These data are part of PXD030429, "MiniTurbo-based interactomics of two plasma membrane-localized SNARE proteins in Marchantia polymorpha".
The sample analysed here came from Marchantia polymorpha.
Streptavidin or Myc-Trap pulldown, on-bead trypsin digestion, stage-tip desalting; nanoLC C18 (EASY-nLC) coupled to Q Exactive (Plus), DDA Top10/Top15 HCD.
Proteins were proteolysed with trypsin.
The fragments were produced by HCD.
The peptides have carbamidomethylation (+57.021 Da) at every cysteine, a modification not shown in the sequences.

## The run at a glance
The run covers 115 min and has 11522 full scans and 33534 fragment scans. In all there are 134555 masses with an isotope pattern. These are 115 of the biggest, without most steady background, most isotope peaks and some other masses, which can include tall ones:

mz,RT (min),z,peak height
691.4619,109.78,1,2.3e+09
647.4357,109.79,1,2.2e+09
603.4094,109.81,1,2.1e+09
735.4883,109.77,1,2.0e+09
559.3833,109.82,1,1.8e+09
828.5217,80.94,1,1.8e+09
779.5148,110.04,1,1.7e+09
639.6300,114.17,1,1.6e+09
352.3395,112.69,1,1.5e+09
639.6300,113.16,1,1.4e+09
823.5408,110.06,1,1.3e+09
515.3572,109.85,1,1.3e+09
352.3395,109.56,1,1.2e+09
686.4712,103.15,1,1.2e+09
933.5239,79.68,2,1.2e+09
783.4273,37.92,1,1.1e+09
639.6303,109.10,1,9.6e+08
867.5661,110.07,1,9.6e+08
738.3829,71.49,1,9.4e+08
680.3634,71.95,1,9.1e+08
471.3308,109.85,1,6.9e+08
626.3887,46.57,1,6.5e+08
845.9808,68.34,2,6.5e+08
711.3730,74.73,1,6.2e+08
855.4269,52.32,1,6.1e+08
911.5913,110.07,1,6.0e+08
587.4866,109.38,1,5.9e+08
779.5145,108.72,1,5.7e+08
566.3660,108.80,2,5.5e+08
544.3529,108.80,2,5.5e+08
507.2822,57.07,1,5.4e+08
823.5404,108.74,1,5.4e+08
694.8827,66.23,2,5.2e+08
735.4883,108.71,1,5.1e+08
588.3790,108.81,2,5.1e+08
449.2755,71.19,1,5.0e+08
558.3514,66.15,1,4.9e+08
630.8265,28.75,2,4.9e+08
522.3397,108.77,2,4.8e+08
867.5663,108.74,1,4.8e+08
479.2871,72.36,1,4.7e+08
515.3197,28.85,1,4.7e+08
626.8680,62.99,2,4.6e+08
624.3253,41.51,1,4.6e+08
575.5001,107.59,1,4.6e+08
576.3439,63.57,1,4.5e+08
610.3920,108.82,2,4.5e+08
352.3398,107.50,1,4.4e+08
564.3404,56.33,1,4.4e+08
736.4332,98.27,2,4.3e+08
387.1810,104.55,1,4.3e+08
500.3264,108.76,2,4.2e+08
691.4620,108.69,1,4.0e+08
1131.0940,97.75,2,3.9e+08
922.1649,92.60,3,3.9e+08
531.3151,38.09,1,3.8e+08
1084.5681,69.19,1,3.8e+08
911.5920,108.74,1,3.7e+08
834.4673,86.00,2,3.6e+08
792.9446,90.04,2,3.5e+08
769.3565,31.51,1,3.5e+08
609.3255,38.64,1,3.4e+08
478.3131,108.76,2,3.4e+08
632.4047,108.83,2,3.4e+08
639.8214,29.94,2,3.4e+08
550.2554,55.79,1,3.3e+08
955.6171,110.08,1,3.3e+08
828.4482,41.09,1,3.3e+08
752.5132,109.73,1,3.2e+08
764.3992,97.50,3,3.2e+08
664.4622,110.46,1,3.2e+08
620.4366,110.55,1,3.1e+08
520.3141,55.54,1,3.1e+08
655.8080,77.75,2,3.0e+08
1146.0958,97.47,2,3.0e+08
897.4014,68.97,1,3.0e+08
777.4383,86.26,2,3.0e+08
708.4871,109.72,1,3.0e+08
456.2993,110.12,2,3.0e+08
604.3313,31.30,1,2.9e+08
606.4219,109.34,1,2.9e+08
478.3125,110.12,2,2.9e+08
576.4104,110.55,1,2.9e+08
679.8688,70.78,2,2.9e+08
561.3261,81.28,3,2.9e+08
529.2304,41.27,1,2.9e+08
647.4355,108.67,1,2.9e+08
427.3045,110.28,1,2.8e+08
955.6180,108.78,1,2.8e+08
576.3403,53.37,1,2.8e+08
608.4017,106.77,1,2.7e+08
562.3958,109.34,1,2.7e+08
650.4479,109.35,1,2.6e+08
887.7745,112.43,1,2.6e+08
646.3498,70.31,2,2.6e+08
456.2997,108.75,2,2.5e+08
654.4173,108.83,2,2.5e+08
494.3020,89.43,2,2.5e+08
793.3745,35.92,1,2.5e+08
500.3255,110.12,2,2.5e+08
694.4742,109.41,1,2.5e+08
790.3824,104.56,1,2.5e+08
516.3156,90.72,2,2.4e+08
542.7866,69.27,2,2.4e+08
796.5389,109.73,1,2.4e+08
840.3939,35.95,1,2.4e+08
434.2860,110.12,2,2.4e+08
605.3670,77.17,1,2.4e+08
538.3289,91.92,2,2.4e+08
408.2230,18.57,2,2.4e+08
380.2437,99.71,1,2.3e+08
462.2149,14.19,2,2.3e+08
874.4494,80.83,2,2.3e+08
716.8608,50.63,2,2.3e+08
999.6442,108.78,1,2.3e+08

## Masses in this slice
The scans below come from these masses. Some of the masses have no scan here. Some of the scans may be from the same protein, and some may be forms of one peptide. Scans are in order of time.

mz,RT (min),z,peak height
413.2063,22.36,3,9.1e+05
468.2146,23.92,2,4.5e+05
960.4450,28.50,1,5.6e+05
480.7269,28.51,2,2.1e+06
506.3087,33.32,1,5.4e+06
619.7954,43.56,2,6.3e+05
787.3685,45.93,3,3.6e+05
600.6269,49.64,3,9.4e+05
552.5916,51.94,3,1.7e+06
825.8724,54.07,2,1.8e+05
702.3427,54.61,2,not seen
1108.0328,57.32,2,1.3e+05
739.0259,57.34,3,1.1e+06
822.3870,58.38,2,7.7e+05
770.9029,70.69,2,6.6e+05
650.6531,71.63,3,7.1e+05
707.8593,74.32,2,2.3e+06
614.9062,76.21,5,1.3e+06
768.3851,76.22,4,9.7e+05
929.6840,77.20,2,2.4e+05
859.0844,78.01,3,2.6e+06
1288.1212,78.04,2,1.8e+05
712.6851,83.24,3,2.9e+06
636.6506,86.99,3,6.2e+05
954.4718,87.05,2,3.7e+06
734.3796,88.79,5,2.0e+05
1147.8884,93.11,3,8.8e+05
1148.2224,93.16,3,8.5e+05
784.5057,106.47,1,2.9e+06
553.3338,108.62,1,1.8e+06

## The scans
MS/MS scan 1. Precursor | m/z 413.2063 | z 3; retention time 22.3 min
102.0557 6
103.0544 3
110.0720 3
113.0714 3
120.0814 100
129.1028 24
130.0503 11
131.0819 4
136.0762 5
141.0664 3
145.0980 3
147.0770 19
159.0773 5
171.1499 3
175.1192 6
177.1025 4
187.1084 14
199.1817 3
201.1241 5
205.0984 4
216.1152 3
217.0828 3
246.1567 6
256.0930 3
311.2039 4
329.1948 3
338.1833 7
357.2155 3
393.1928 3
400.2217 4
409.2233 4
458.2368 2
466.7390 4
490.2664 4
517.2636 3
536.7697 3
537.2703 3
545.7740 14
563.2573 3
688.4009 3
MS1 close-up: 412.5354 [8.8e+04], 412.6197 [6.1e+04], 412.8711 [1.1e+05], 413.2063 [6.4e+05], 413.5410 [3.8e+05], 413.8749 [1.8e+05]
Assignment: no confident match

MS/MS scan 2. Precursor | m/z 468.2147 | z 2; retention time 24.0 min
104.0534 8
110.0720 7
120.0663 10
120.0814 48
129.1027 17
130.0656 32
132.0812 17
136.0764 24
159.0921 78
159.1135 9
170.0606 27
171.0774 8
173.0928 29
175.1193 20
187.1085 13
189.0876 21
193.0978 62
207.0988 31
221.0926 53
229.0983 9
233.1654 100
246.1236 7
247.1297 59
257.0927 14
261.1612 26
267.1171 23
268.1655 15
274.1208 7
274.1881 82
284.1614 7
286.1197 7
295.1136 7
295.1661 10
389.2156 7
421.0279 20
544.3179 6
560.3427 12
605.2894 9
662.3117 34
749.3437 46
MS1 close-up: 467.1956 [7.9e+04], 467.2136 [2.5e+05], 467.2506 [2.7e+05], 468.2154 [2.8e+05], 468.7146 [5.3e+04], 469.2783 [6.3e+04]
Assignment: WSGSEDVR (secure, 99%)
Fragment matches:
ion	m/z
y2	274.1881
immonium W	159.0921
y7	749.3437
y6	662.3117
y1	175.1193
y5	605.2894
y3	389.2156
a2	246.1236
b2	274.1208

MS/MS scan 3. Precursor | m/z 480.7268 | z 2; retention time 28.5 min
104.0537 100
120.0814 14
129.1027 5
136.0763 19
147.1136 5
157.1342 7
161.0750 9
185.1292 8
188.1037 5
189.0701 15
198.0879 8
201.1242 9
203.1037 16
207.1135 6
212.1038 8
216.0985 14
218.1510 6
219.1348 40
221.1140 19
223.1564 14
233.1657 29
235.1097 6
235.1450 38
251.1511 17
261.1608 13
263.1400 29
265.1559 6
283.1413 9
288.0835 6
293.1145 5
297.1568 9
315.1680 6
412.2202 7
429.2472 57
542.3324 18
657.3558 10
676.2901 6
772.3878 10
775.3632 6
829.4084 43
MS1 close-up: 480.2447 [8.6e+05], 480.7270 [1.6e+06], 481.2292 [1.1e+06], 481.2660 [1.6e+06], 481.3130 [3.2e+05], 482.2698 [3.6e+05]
Assignment: MGDDLPNAK (secure, 99%)
Fragment matches:
ion	m/z
immonium M	104.0537
y4	429.2472
y8	829.4084
y5	542.3324
b2	189.0701
y7	772.3878
y6	657.3558
y2-NH3	201.1242
a2	161.0750
internal PNA	283.1413
internal PN	212.1038
y4-NH3	412.2202
internal GDD	288.0835
y2	218.1510
y3-NH3	315.1680
y1-H2O	129.1027
y1	147.1136

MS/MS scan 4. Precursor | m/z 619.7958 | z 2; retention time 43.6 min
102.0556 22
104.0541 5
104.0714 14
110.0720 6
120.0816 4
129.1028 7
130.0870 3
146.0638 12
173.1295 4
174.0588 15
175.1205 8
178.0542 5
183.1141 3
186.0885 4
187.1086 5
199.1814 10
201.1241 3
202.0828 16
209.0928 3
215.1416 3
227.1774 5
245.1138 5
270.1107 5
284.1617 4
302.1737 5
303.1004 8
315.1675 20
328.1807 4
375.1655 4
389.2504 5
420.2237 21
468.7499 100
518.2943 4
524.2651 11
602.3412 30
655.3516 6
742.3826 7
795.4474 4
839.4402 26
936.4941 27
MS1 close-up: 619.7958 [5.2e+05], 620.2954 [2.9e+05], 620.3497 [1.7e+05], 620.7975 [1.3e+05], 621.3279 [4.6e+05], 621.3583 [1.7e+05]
Assignment: [+42.0106]-MEPPSHETIR (secure, 99%)
Fragment matches:
ion	m/z
y8 2+	468.7499
y8	936.4941
y7	839.4402
immonium E	102.0556
y7 2+	420.2237
b1	174.0588
a1	146.0638
y9-H2O 2+	524.2651
b2	303.1004
y1	175.1205
y6	742.3826
y5	655.3516
immonium H	110.0720
immonium M	104.0541
y3	389.2504
y4	518.2943
y5 2+	328.1807
internal TI	215.1416

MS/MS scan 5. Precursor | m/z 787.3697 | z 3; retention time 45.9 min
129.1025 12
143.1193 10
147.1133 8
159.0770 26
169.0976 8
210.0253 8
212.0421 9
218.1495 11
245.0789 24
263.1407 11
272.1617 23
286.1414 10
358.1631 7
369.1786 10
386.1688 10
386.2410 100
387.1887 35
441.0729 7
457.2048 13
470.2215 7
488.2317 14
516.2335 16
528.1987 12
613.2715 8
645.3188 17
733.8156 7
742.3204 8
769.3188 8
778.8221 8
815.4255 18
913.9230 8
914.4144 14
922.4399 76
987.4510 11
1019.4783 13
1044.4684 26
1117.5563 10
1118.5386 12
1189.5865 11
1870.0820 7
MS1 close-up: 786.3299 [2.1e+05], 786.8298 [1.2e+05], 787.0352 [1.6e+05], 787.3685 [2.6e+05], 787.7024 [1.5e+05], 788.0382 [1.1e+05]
Assignment: TGLDEPADEDKANSTGLGSDPAAK at M+1 (probable, 90%)
Fragment matches:
ion	m/z
y4	386.2410
y19 2+	922.4399
b4	387.1887
y21 2+	1044.4684
b2	159.0770
internal DE	245.0789
b3	272.1617
y9	815.4255
y7	645.3188
b5	516.2335
y1-H2O	129.1025
internal PADED	528.1987
b20 2+	987.4510
y2	218.1495
b4-H2O	369.1786
y12	1117.5563
y6-NH3 2+	286.1414
y1	147.1133
y19-NH3 2+	913.9230
b6	613.2715
internal PA	169.0976
internal LDE	358.1631

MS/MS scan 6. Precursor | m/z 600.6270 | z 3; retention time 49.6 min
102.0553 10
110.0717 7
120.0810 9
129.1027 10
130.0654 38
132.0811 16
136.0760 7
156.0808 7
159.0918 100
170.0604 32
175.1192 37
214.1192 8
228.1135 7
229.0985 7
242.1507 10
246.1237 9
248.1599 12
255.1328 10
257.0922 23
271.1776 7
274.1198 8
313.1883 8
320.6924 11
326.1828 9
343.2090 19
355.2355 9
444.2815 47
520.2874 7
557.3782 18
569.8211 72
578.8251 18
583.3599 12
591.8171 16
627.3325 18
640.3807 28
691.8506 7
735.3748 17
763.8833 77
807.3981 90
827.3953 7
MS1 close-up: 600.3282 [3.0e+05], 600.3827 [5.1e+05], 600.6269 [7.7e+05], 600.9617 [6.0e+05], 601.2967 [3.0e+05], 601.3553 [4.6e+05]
Assignment: WSGSEDVRNEPSIPAR (secure, 99%)
Fragment matches:
ion	m/z
immonium W	159.0918
y15 2+	807.3981
y14 2+	763.8833
y10 2+	569.8211
y1	175.1192
y6	640.3807
y3	343.2090
y11 2+	627.3325
y13 2+	735.3748
y6 2+	320.6924
immonium E	102.0553
a2	246.1237
y3-NH3	326.1828
b2	274.1198
y9 2+	520.2874
y12 2+	691.8506

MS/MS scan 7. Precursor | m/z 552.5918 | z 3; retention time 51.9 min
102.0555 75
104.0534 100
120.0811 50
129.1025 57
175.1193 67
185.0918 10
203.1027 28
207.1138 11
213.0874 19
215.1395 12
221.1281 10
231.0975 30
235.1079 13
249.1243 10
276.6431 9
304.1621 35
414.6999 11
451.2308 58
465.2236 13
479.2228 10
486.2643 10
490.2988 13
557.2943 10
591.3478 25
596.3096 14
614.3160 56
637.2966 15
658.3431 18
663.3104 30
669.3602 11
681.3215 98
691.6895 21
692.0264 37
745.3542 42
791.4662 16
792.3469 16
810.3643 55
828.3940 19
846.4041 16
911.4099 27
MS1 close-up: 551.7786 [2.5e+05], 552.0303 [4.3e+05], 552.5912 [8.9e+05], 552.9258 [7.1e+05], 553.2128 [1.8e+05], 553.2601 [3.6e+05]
Assignment: KLDEAGMTEETFER (secure, 99%)
Fragment matches:
ion	m/z
immonium M	104.0534
y5	681.3215
immonium E	102.0555
y1	175.1193
y3	451.2308
b6	614.3160
y6	810.3643
immonium F	120.0811
b7	745.3542
y2	304.1621
internal TE	231.0975
y5-H2O	663.3104
internal TE-CO	203.1027
y7	911.4099
b8-H2O	828.3940
internal TE-H2O	213.0874
b8	846.4041
y6-H2O	792.3469
b6-H2O	596.3096
b8-H2O 2+	414.6999
b5	557.2943
internal TF	249.1243
internal TF-CO	221.1281
b9-H2O 2+	479.2228
y4 2+	276.6431
Apparently also in the isolation window: EIHEQPESLTTTLR [z=3] - y4 490.2988, y5 591.3478, b5 637.2966, y7 791.4662

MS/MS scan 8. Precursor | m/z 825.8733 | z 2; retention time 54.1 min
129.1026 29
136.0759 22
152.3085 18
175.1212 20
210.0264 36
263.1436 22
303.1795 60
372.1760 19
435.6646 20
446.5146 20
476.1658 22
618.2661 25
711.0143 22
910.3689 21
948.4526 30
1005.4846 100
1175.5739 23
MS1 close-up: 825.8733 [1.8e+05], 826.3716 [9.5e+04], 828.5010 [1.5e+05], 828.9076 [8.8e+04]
Assignment: SGSEDGLGGQLTMDQR (probable, 90%)
Fragment matches:
ion	m/z
y9	1005.4846
y2	303.1795
y8	948.4526
y11	1175.5739
b5	476.1658
y1	175.1212

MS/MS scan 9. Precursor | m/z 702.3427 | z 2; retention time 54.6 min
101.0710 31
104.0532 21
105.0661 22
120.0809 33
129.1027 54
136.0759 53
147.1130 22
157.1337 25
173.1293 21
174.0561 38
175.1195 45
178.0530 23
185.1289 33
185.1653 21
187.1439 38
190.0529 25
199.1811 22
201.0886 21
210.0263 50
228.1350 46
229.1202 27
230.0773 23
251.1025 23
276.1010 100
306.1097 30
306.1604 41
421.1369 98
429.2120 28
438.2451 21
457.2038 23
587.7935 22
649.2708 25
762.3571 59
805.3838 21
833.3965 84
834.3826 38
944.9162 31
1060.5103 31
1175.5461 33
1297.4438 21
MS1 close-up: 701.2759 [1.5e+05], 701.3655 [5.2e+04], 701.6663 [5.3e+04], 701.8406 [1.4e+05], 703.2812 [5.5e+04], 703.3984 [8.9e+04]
Assignment: INDNLALNNDMR at M+1 (secure, 99%)
Fragment matches:
ion	m/z
y7	833.3965
y6	762.3571
b2	228.1350
y1	175.1195
y2	306.1604
y10	1175.5461
y9	1060.5103
a4	429.2120
y5	649.2708
b4	457.2038
immonium M	104.0532

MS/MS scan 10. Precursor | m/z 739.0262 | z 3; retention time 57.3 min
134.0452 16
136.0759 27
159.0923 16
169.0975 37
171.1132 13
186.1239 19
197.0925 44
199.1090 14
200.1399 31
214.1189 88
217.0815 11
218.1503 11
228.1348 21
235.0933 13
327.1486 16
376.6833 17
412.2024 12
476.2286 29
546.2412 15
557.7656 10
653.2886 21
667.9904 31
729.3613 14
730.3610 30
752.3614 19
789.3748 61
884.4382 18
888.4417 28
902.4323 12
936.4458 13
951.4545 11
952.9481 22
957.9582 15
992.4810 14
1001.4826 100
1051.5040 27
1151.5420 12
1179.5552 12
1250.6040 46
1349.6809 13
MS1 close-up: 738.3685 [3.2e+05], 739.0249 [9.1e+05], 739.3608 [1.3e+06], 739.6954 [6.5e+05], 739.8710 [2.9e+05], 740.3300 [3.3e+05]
Assignment: VNPTETSHVAQYVSRPVDTD (secure, 99%)
Fragment matches:
ion	m/z
y18 2+	1001.4826
b2	214.1189
y7	789.3748
y11	1250.6040
b2-NH3	197.0925
y18 3+	667.9904
y8	888.4417
immonium Y	136.0759
y9	1051.5040
y17 2+	952.9481
internal PTETSH	653.2886
a2	186.1239
y1	134.0452
y5	546.2412
internal PT	199.1090
y18-H2O 2+	992.4810
internal VA	171.1132
y2	235.0933
y12	1349.6809
y16 2+	902.4323
y10	1179.5552
y2-H2O	217.0815

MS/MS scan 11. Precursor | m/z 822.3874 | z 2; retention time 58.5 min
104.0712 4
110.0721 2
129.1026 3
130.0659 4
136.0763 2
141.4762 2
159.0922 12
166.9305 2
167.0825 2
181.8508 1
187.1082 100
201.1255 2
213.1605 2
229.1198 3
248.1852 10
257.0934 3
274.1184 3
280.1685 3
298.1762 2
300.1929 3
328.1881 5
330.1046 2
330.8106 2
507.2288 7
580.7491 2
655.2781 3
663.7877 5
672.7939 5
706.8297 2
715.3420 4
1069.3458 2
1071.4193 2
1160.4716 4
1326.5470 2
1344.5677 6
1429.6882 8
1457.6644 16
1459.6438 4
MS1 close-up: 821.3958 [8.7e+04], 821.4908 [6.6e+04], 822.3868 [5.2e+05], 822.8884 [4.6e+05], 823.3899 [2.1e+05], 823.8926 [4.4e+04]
Assignment: WSGSEDVRNEPSIPA (uncertain, 50%) or none of these (uncertain, 50%)
Fragment matches:
ion	m/z
y2	187.1082
b13	1457.6644
immonium W	159.0922
b9-H2O 2+	507.2288
b12	1344.5677
b12-H2O 2+	663.7877
b12 2+	672.7939
b2	274.1184
y3	300.1929
b12-H2O	1326.5470
b10 2+	580.7491
internal PSI	298.1762

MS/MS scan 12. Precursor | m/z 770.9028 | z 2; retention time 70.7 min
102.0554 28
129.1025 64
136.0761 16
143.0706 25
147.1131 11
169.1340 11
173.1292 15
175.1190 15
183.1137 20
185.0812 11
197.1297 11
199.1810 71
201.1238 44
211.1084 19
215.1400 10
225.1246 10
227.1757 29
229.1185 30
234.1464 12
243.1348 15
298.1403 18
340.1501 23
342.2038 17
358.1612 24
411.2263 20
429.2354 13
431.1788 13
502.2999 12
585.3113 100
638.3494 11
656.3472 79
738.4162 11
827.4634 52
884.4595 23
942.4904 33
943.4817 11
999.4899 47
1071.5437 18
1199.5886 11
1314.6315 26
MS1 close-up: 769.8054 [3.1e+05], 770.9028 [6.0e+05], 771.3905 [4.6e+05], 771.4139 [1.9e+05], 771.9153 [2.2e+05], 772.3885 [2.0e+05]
Assignment: LIDSLDDIAPANQR (secure, 99%)
Fragment matches:
ion	m/z
y5	585.3113
y6	656.3472
a2	199.1810
y9	999.4899
internal SL	201.1238
b2	227.1757
y12	1314.6315
y8	884.4595
b4-H2O	411.2263
internal SL-H2O	183.1137
b3	342.2038
y1	175.1190
internal SL-CO	173.1292
b4	429.2354
internal DSLD	431.1788
Apparently also in the isolation window: EVELEDPVENIGAK [z=2] - y1 147.1131, b2 229.1185, b3 358.1612, y5 502.2999, y8 827.4634, y9 942.4904

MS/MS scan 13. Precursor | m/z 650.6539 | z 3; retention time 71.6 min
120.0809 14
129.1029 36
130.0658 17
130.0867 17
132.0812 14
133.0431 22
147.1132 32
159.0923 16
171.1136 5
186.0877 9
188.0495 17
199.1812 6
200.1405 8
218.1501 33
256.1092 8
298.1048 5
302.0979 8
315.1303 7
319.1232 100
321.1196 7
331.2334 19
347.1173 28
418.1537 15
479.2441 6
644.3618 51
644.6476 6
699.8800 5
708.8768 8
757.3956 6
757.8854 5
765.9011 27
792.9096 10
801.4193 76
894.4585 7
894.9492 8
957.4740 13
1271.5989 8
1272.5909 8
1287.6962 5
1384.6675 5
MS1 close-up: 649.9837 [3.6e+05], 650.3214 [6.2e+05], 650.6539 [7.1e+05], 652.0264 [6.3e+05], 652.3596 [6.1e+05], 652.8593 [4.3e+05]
Assignment: CWANEPAVRPSFSDIAK at M+2 (secure, 99%)
Fragment matches:
ion	m/z
a2	319.1232
y15 2+	801.4193
y12 2+	644.3618
y1-H2O	129.1029
y2	218.1501
y1	147.1132
b2	347.1173
y14 2+	765.9011
a1	133.0431
y3	331.2334
y1-NH3	130.0867
immonium W	159.0923
b3	418.1537
immonium F	120.0809
y15-NH3 2+	792.9096
internal AN	186.0877
y13 2+	708.8768
y2-H2O	200.1405
y16 2+	894.4585
internal ANE	315.1303
y14-NH3 2+	757.3956
y13-H2O 2+	699.8800
y12	1287.6962
internal AV	171.1136

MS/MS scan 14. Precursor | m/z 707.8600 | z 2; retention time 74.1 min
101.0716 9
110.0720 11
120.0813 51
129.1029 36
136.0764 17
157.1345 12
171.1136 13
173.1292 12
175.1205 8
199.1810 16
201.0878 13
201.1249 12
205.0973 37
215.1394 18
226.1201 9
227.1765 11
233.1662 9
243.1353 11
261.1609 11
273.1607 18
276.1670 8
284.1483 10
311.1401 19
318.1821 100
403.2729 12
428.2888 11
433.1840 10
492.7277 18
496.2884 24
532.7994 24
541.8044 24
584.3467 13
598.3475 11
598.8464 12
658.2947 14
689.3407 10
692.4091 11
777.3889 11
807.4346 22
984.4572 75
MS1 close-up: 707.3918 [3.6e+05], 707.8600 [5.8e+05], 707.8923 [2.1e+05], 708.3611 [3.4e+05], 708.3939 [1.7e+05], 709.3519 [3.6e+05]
Assignment: FGLLPTQGPAHNY (probable, 90%)
Fragment matches:
ion	m/z
b3	318.1821
y9	984.4572
immonium F	120.0813
b2	205.0973
y9 2+	492.7277
immonium Y	136.0764
internal LL-CO	199.1810
y6	658.2947
internal GL	171.1136
immonium H	110.0720
internal LL	227.1765
y3	433.1840
immonium Q	101.0716
internal GPA	226.1201

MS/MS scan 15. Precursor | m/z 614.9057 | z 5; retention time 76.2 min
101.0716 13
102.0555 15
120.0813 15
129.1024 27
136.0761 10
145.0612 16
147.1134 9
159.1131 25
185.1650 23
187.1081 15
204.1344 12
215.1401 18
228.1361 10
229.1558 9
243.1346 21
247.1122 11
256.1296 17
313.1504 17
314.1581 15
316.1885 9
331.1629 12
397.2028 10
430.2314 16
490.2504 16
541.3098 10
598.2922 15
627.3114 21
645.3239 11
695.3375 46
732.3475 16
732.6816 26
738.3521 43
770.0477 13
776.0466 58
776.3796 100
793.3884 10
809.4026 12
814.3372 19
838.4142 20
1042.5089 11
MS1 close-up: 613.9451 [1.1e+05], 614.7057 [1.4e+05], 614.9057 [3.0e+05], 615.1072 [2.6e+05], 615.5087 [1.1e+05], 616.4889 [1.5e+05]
Assignment: SGSVVQSVLESSDAKEASLSESVHDHSLGK at M+1 (probable, 90%)
Fragment matches:
ion	m/z
y22 3+ M+1	776.3796
y22 3+	776.0466
y20 3+	695.3375
y21 3+	738.3521
y1-H2O	129.1024
y3 2+	159.1131
internal LE	243.1346
b7-H2O	627.3114
internal LE-CO	215.1401
b4-H2O	313.1504
b5	430.2314
b2	145.0612
y9 2+	490.2504
y2-NH3	187.1081
immonium E	102.0555
y11 2+	598.2922
immonium Q	101.0716
b4	331.1629
y2	204.1344
y20 2+	1042.5089
b7	645.3239
internal VQ	228.1361
y5	541.3098
y7 2+	397.2028
y1	147.1134

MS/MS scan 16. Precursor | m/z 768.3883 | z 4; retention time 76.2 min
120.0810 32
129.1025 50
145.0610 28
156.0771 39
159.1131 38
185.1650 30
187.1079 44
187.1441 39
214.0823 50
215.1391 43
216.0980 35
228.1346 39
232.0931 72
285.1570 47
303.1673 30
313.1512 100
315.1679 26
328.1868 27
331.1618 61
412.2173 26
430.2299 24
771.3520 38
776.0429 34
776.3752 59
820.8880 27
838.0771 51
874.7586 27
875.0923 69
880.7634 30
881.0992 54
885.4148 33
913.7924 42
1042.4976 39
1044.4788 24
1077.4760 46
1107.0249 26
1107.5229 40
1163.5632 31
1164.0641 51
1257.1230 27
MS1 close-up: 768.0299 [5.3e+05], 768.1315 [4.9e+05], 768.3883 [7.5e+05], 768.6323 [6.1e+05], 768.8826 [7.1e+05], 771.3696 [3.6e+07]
Assignment: SGSVVQSVLESSDAKEASLSESVHDHSLGK at M+1 (probable, 90%)
Fragment matches:
ion	m/z
b4-H2O	313.1512
b3	232.0931
b4	331.1618
y7-NH3	776.3752
y25 3+ M+1	881.0992
y22 2+ M+1	1164.0641
y24 3+	838.0771
y1-H2O	129.1025
b3-H2O	214.0823
y2-NH3	187.1079
y26 3+	913.7924
y21 2+ M+1	1107.5229
internal VQ	228.1346
y20 2+	1042.4976
y3 2+	159.1131
internal QS	216.0980
y22 3+	776.0429
y22 2+	1163.5632
a4	303.1673
y25 3+	880.7634
b2	145.0610
y21 2+	1107.0249
b5-H2O	412.2173
internal VQS	315.1679
b5	430.2299

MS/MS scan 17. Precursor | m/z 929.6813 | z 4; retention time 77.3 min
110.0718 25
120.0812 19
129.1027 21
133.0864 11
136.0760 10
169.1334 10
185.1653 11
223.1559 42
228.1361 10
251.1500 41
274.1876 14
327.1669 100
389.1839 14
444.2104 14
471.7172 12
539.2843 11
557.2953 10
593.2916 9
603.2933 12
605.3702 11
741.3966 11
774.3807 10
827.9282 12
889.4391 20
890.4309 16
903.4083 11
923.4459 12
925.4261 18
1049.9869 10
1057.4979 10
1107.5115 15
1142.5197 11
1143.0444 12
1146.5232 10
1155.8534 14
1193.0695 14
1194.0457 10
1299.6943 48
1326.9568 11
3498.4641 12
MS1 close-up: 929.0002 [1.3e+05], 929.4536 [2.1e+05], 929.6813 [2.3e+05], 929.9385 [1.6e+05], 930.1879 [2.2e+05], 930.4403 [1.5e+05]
Assignment: HITSDGTTFEELTADDHEVLASTVDKENQEEVR (probable, 90%)
Fragment matches:
ion	m/z
a2	223.1559
b2	251.1500
immonium H	110.0718
immonium F	120.0812
prec-NH3 4+	925.4261
y2	274.1876
y21 2+	1193.0695
y31 3+	1155.8534
y16 2+	923.4459
b9-H2O 2+	471.7172
y7	903.4083
y20 2+	1142.5197
y6	774.3807
y9	1146.5232

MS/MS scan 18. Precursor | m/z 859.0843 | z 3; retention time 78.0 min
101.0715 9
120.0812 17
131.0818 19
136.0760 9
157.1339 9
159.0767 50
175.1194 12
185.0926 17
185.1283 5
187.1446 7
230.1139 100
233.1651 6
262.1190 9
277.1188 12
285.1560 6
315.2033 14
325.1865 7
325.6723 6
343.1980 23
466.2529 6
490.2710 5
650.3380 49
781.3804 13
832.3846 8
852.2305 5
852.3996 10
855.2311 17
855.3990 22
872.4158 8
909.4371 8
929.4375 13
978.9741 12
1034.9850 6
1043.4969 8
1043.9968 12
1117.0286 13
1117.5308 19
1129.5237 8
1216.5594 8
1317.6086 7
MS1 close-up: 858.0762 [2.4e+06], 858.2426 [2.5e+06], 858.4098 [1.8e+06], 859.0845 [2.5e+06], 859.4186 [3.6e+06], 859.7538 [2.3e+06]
Assignment: SAALFEVNGLQQTSGYQMPSGPHR (secure, 99%)
Fragment matches:
ion	m/z
b3	230.1139
b2	159.0767
y6	650.3380
b4	343.1980
y20 2+ M+1	1117.5308
a2	131.0818
immonium F	120.0812
internal PS	185.0926
a4	315.2033
y7	781.3804
y17 2+	929.4375
y20 2+	1117.0286
internal FE	277.1188
y19 2+ M+1	1043.9968
y1	175.1194
y18 2+	978.9741
immonium Q	101.0715
immonium Y	136.0760
internal AL-CO	157.1339
y16 2+	872.4158
y10	1129.5237
y11	1216.5594
y8	909.4371
y19 2+	1043.4969
y12	1317.6086
b4-H2O	325.1865
y6 2+	325.6723
y19-NH3 2+	1034.9850
y4	466.2529
internal NGL	285.1560
internal AL	185.1283
b5	490.2710

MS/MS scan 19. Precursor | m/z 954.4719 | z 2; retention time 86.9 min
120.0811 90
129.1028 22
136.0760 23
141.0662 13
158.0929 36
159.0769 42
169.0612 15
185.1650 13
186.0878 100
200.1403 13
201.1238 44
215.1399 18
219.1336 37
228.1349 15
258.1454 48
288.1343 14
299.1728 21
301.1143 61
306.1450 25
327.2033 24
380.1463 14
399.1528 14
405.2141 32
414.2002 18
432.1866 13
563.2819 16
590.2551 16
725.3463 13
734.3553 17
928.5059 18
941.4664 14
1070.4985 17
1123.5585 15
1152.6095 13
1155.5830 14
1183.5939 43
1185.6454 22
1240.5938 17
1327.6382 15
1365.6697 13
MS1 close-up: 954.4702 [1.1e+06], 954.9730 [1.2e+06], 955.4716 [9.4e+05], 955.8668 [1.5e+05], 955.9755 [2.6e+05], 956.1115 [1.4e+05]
Assignment: NADLEELRELGSGTFGTV (secure, 99%)
Fragment matches:
ion	m/z
b2	186.0878
immonium F	120.0811
b3	301.1143
y3-H2O	258.1454
y2-H2O	201.1238
b10	1183.5939
internal GT	159.0769
y2	219.1336
a2	158.0929
y4-H2O	405.2141
internal GTF	306.1450
b4	414.2002
b9	1070.4985
b11	1240.5938
b14-H2O 2+	734.3553
y6-H2O	563.2819
b12	1327.6382
y11	1123.5585
b2-NH3	169.0612
internal GTF-H2O	288.1343
b8	941.4664
y8	725.3463
internal GT-H2O	141.0662

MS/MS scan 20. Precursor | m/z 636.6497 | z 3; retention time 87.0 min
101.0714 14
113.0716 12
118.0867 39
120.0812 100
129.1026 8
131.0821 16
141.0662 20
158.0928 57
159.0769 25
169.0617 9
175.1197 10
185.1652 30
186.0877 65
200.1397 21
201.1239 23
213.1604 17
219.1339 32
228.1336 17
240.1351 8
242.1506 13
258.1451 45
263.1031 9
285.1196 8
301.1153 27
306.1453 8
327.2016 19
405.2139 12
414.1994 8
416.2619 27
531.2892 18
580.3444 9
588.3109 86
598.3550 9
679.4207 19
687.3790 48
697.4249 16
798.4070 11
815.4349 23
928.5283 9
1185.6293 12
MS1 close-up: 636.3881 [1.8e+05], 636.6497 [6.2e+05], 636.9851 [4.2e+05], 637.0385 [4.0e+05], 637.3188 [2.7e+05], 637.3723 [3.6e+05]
Same neutral mass as scan 19, at another charge and at about the same time. Shared peaks include that scan's b2, b3, b4 and y2.
Assignment: NADLEELRELGSGTFGTV (probable, 90%)
Fragment matches:
ion	m/z
immonium F	120.0812
b2	186.0877
a2	158.0928
y3-H2O	258.1451
y1	118.0867
y2	219.1339
b3	301.1153
internal GT	159.0769
y2-H2O	201.1239
internal GT-H2O	141.0662
internal GT-CO	131.0821
y4-H2O	405.2139
b2-NH3	169.0617
internal GTF	306.1453
b4	414.1994

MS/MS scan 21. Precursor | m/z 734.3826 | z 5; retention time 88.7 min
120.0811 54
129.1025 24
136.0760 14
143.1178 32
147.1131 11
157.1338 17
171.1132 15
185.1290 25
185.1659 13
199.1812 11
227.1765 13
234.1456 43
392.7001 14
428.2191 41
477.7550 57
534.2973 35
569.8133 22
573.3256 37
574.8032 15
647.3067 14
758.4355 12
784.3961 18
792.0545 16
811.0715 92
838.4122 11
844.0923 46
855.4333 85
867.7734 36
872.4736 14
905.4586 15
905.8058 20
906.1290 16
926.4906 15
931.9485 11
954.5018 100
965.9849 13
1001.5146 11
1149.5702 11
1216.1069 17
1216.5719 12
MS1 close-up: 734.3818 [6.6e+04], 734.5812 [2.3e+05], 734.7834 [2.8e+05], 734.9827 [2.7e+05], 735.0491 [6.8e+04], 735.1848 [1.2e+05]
Assignment: EAIRDGAAAVIAVGGDGTLHEVVNGFFENGKPIESK (probable, 90%)
Fragment matches:
ion	m/z
b10	954.5018
y23 3+	811.0715
b9	855.4333
b10 2+	477.7550
immonium F	120.0811
y24 3+	844.0923
y2	234.1456
b9 2+	428.2191
y5	573.3256
y25 3+	867.7734
b11 2+	534.2973
internal AV-CO	143.1178
internal AI	185.1290
y1-H2O	129.1025
b12 2+	569.8133
b8	784.3961
y23 2+	1216.1069
internal AI-CO	157.1338
y22 3+	792.0545
y10 2+	574.8032
internal AV	171.1132
y26 3+	905.4586
b8 2+	392.7001
y8	872.4736
y17 2+	965.9849
y7	758.4355
y9	1001.5146
y1	147.1131
b9-NH3	838.4122

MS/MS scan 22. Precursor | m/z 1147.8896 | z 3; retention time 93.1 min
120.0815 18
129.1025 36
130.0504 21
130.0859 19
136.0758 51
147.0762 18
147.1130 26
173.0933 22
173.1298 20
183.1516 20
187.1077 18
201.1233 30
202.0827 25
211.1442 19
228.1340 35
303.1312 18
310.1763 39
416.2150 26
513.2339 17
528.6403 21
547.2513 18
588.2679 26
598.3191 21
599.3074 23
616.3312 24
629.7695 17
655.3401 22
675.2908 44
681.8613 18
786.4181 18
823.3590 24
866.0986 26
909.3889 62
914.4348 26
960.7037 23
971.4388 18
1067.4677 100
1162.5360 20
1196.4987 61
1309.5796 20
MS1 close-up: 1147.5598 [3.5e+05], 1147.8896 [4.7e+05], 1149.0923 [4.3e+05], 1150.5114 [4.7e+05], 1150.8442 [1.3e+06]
Assignment: LSNTSLGLDSPLVTSGGMLNSSLEGTSFSDYYK at M+1 (probable, 90%)
Fragment matches:
ion	m/z
y9	1067.4677
y7	909.3889
y10	1196.4987
immonium Y	136.0758
y5	675.2908
y2	310.1763
y1-H2O	129.1025
internal LN	228.1340
b2	201.1233
y4	588.2679
y1	147.1130
b4	416.2150
internal SN	202.0827
b6	616.3312
b6-NH3	599.3074
b7-H2O	655.3401
b6-H2O	598.3191
a2	173.1298
y11	1309.5796
y1-NH3	130.0859
internal PL	211.1442
immonium F	120.0815
internal SNT	303.1312
y2-NH3 2+	147.0762

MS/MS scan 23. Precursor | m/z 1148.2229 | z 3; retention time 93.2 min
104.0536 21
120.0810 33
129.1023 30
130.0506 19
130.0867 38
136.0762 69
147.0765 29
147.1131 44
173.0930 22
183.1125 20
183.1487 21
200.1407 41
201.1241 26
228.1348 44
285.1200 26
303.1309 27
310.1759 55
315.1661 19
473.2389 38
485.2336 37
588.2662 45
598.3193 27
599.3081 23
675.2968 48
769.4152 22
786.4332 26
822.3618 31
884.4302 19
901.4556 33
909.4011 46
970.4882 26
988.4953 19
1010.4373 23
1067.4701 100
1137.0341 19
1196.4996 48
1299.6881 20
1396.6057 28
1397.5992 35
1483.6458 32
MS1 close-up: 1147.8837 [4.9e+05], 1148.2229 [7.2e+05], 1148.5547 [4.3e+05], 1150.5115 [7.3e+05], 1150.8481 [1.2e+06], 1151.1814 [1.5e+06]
Assignment: LSNTSLGLDSPLVTSGGMLNSSLEGTSFSDYYK at M+2 (secure, 98%)
Fragment matches:
ion	m/z
y9	1067.4701
immonium Y	136.0762
y2	310.1759
y5	675.2968
y10	1196.4996
y7	909.4011
y4	588.2662
y1	147.1131
internal LN	228.1348
internal LN-CO	200.1407
y3	473.2389
y1-NH3	130.0867
b5-H2O	485.2336
y12 M+1	1397.5992
immonium F	120.0810
b9	901.4556
y13	1483.6458
y6	822.3618
y1-H2O	129.1023
y2-NH3 2+	147.0765
y12	1396.6057
internal SNT	303.1309
b6-H2O	598.3193
b10-H2O	970.4882
b8	786.4332
b2	201.1241
internal SNT-H2O	285.1200
b6-NH3	599.3081
y8	1010.4373
b8-NH3	769.4152
immonium M	104.0536
b2-H2O	183.1125
b10	988.4953
b3	315.1661
b9-NH3	884.4302

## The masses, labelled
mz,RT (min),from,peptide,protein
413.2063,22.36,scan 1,unknown,-
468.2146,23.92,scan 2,WSGSEDVR,PRAF
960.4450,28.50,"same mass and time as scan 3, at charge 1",MGDDLPNAK,PRAF
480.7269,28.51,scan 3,MGDDLPNAK,PRAF
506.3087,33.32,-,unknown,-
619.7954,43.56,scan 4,[+42.0106]-MEPPSHETIR,DAGKc domain-containing protein (A0A176W2Y1)
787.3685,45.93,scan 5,TGLDEPADEDKANSTGLGSDPAAK at M+1,PRAF
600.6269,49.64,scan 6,WSGSEDVRNEPSIPAR,PRAF
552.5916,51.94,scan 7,KLDEAGMTEETFER,PRAF
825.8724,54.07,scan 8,SGSEDGLGGQLTMDQR,PRAF
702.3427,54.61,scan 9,INDNLALNNDMR at M+1,PRAF
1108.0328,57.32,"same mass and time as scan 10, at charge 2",VNPTETSHVAQYVSRPVDTD,PRAF
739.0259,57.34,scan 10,VNPTETSHVAQYVSRPVDTD,PRAF
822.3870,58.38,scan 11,WSGSEDVRNEPSIPA (only a guess),"PRAF, if the peptide is right"
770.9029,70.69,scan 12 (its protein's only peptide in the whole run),LIDSLDDIAPANQR,Uncharacterized protein (A0A176VWE3) (rests on one peptide)
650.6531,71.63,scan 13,CWANEPAVRPSFSDIAK at M+2,PRAF
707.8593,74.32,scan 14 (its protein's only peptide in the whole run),FGLLPTQGPAHNY,Nucleolar protein 10 (A0A2R6WKJ1) (rests on one peptide)
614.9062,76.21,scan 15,SGSVVQSVLESSDAKEASLSESVHDHSLGK at M+1,PRAF
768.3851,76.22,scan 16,SGSVVQSVLESSDAKEASLSESVHDHSLGK at M+1,PRAF
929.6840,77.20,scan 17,HITSDGTTFEELTADDHEVLASTVDKENQEEVR,PRAF
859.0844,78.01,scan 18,SAALFEVNGLQQTSGYQMPSGPHR,PRAF
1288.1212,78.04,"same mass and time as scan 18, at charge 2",SAALFEVNGLQQTSGYQMPSGPHR,PRAF
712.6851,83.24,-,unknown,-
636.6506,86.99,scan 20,NADLEELRELGSGTFGTV,PRAF
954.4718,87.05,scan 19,NADLEELRELGSGTFGTV,PRAF
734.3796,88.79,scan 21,EAIRDGAAAVIAVGGDGTLHEVVNGFFENGKPIESK,DAGKc domain-containing protein (A0A176W2Y1)
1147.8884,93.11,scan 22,LSNTSLGLDSPLVTSGGMLNSSLEGTSFSDYYK at M+1,PRAF
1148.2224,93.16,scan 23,LSNTSLGLDSPLVTSGGMLNSSLEGTSFSDYYK at M+2,PRAF
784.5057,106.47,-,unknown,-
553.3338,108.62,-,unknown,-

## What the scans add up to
- Scans 2, 3, 5, 6, 7, 8, 9, 10, 13, 15, 16, 17, 18, 19, 20, 22 and 23: 14 peptides of RAF-like serine/threonine-protein kinase PRAF (PRAF, A0A2R6XIK6). These scans cover residues 951-970, 988-1011, 1033-1060, 1147-1179, 1182-1190, 1217-1232, 1246-1275, 1305-1375, 1386-1403 and 1634-1650 of its 1680 residues. Scan 11 may belong here too.
- Scans 4 and 21: 2 peptides of DAGKc domain-containing protein (AXG93_2015s1280, A0A176W2Y1). These scans cover residues 23-32 and 87-122 of its 402 residues.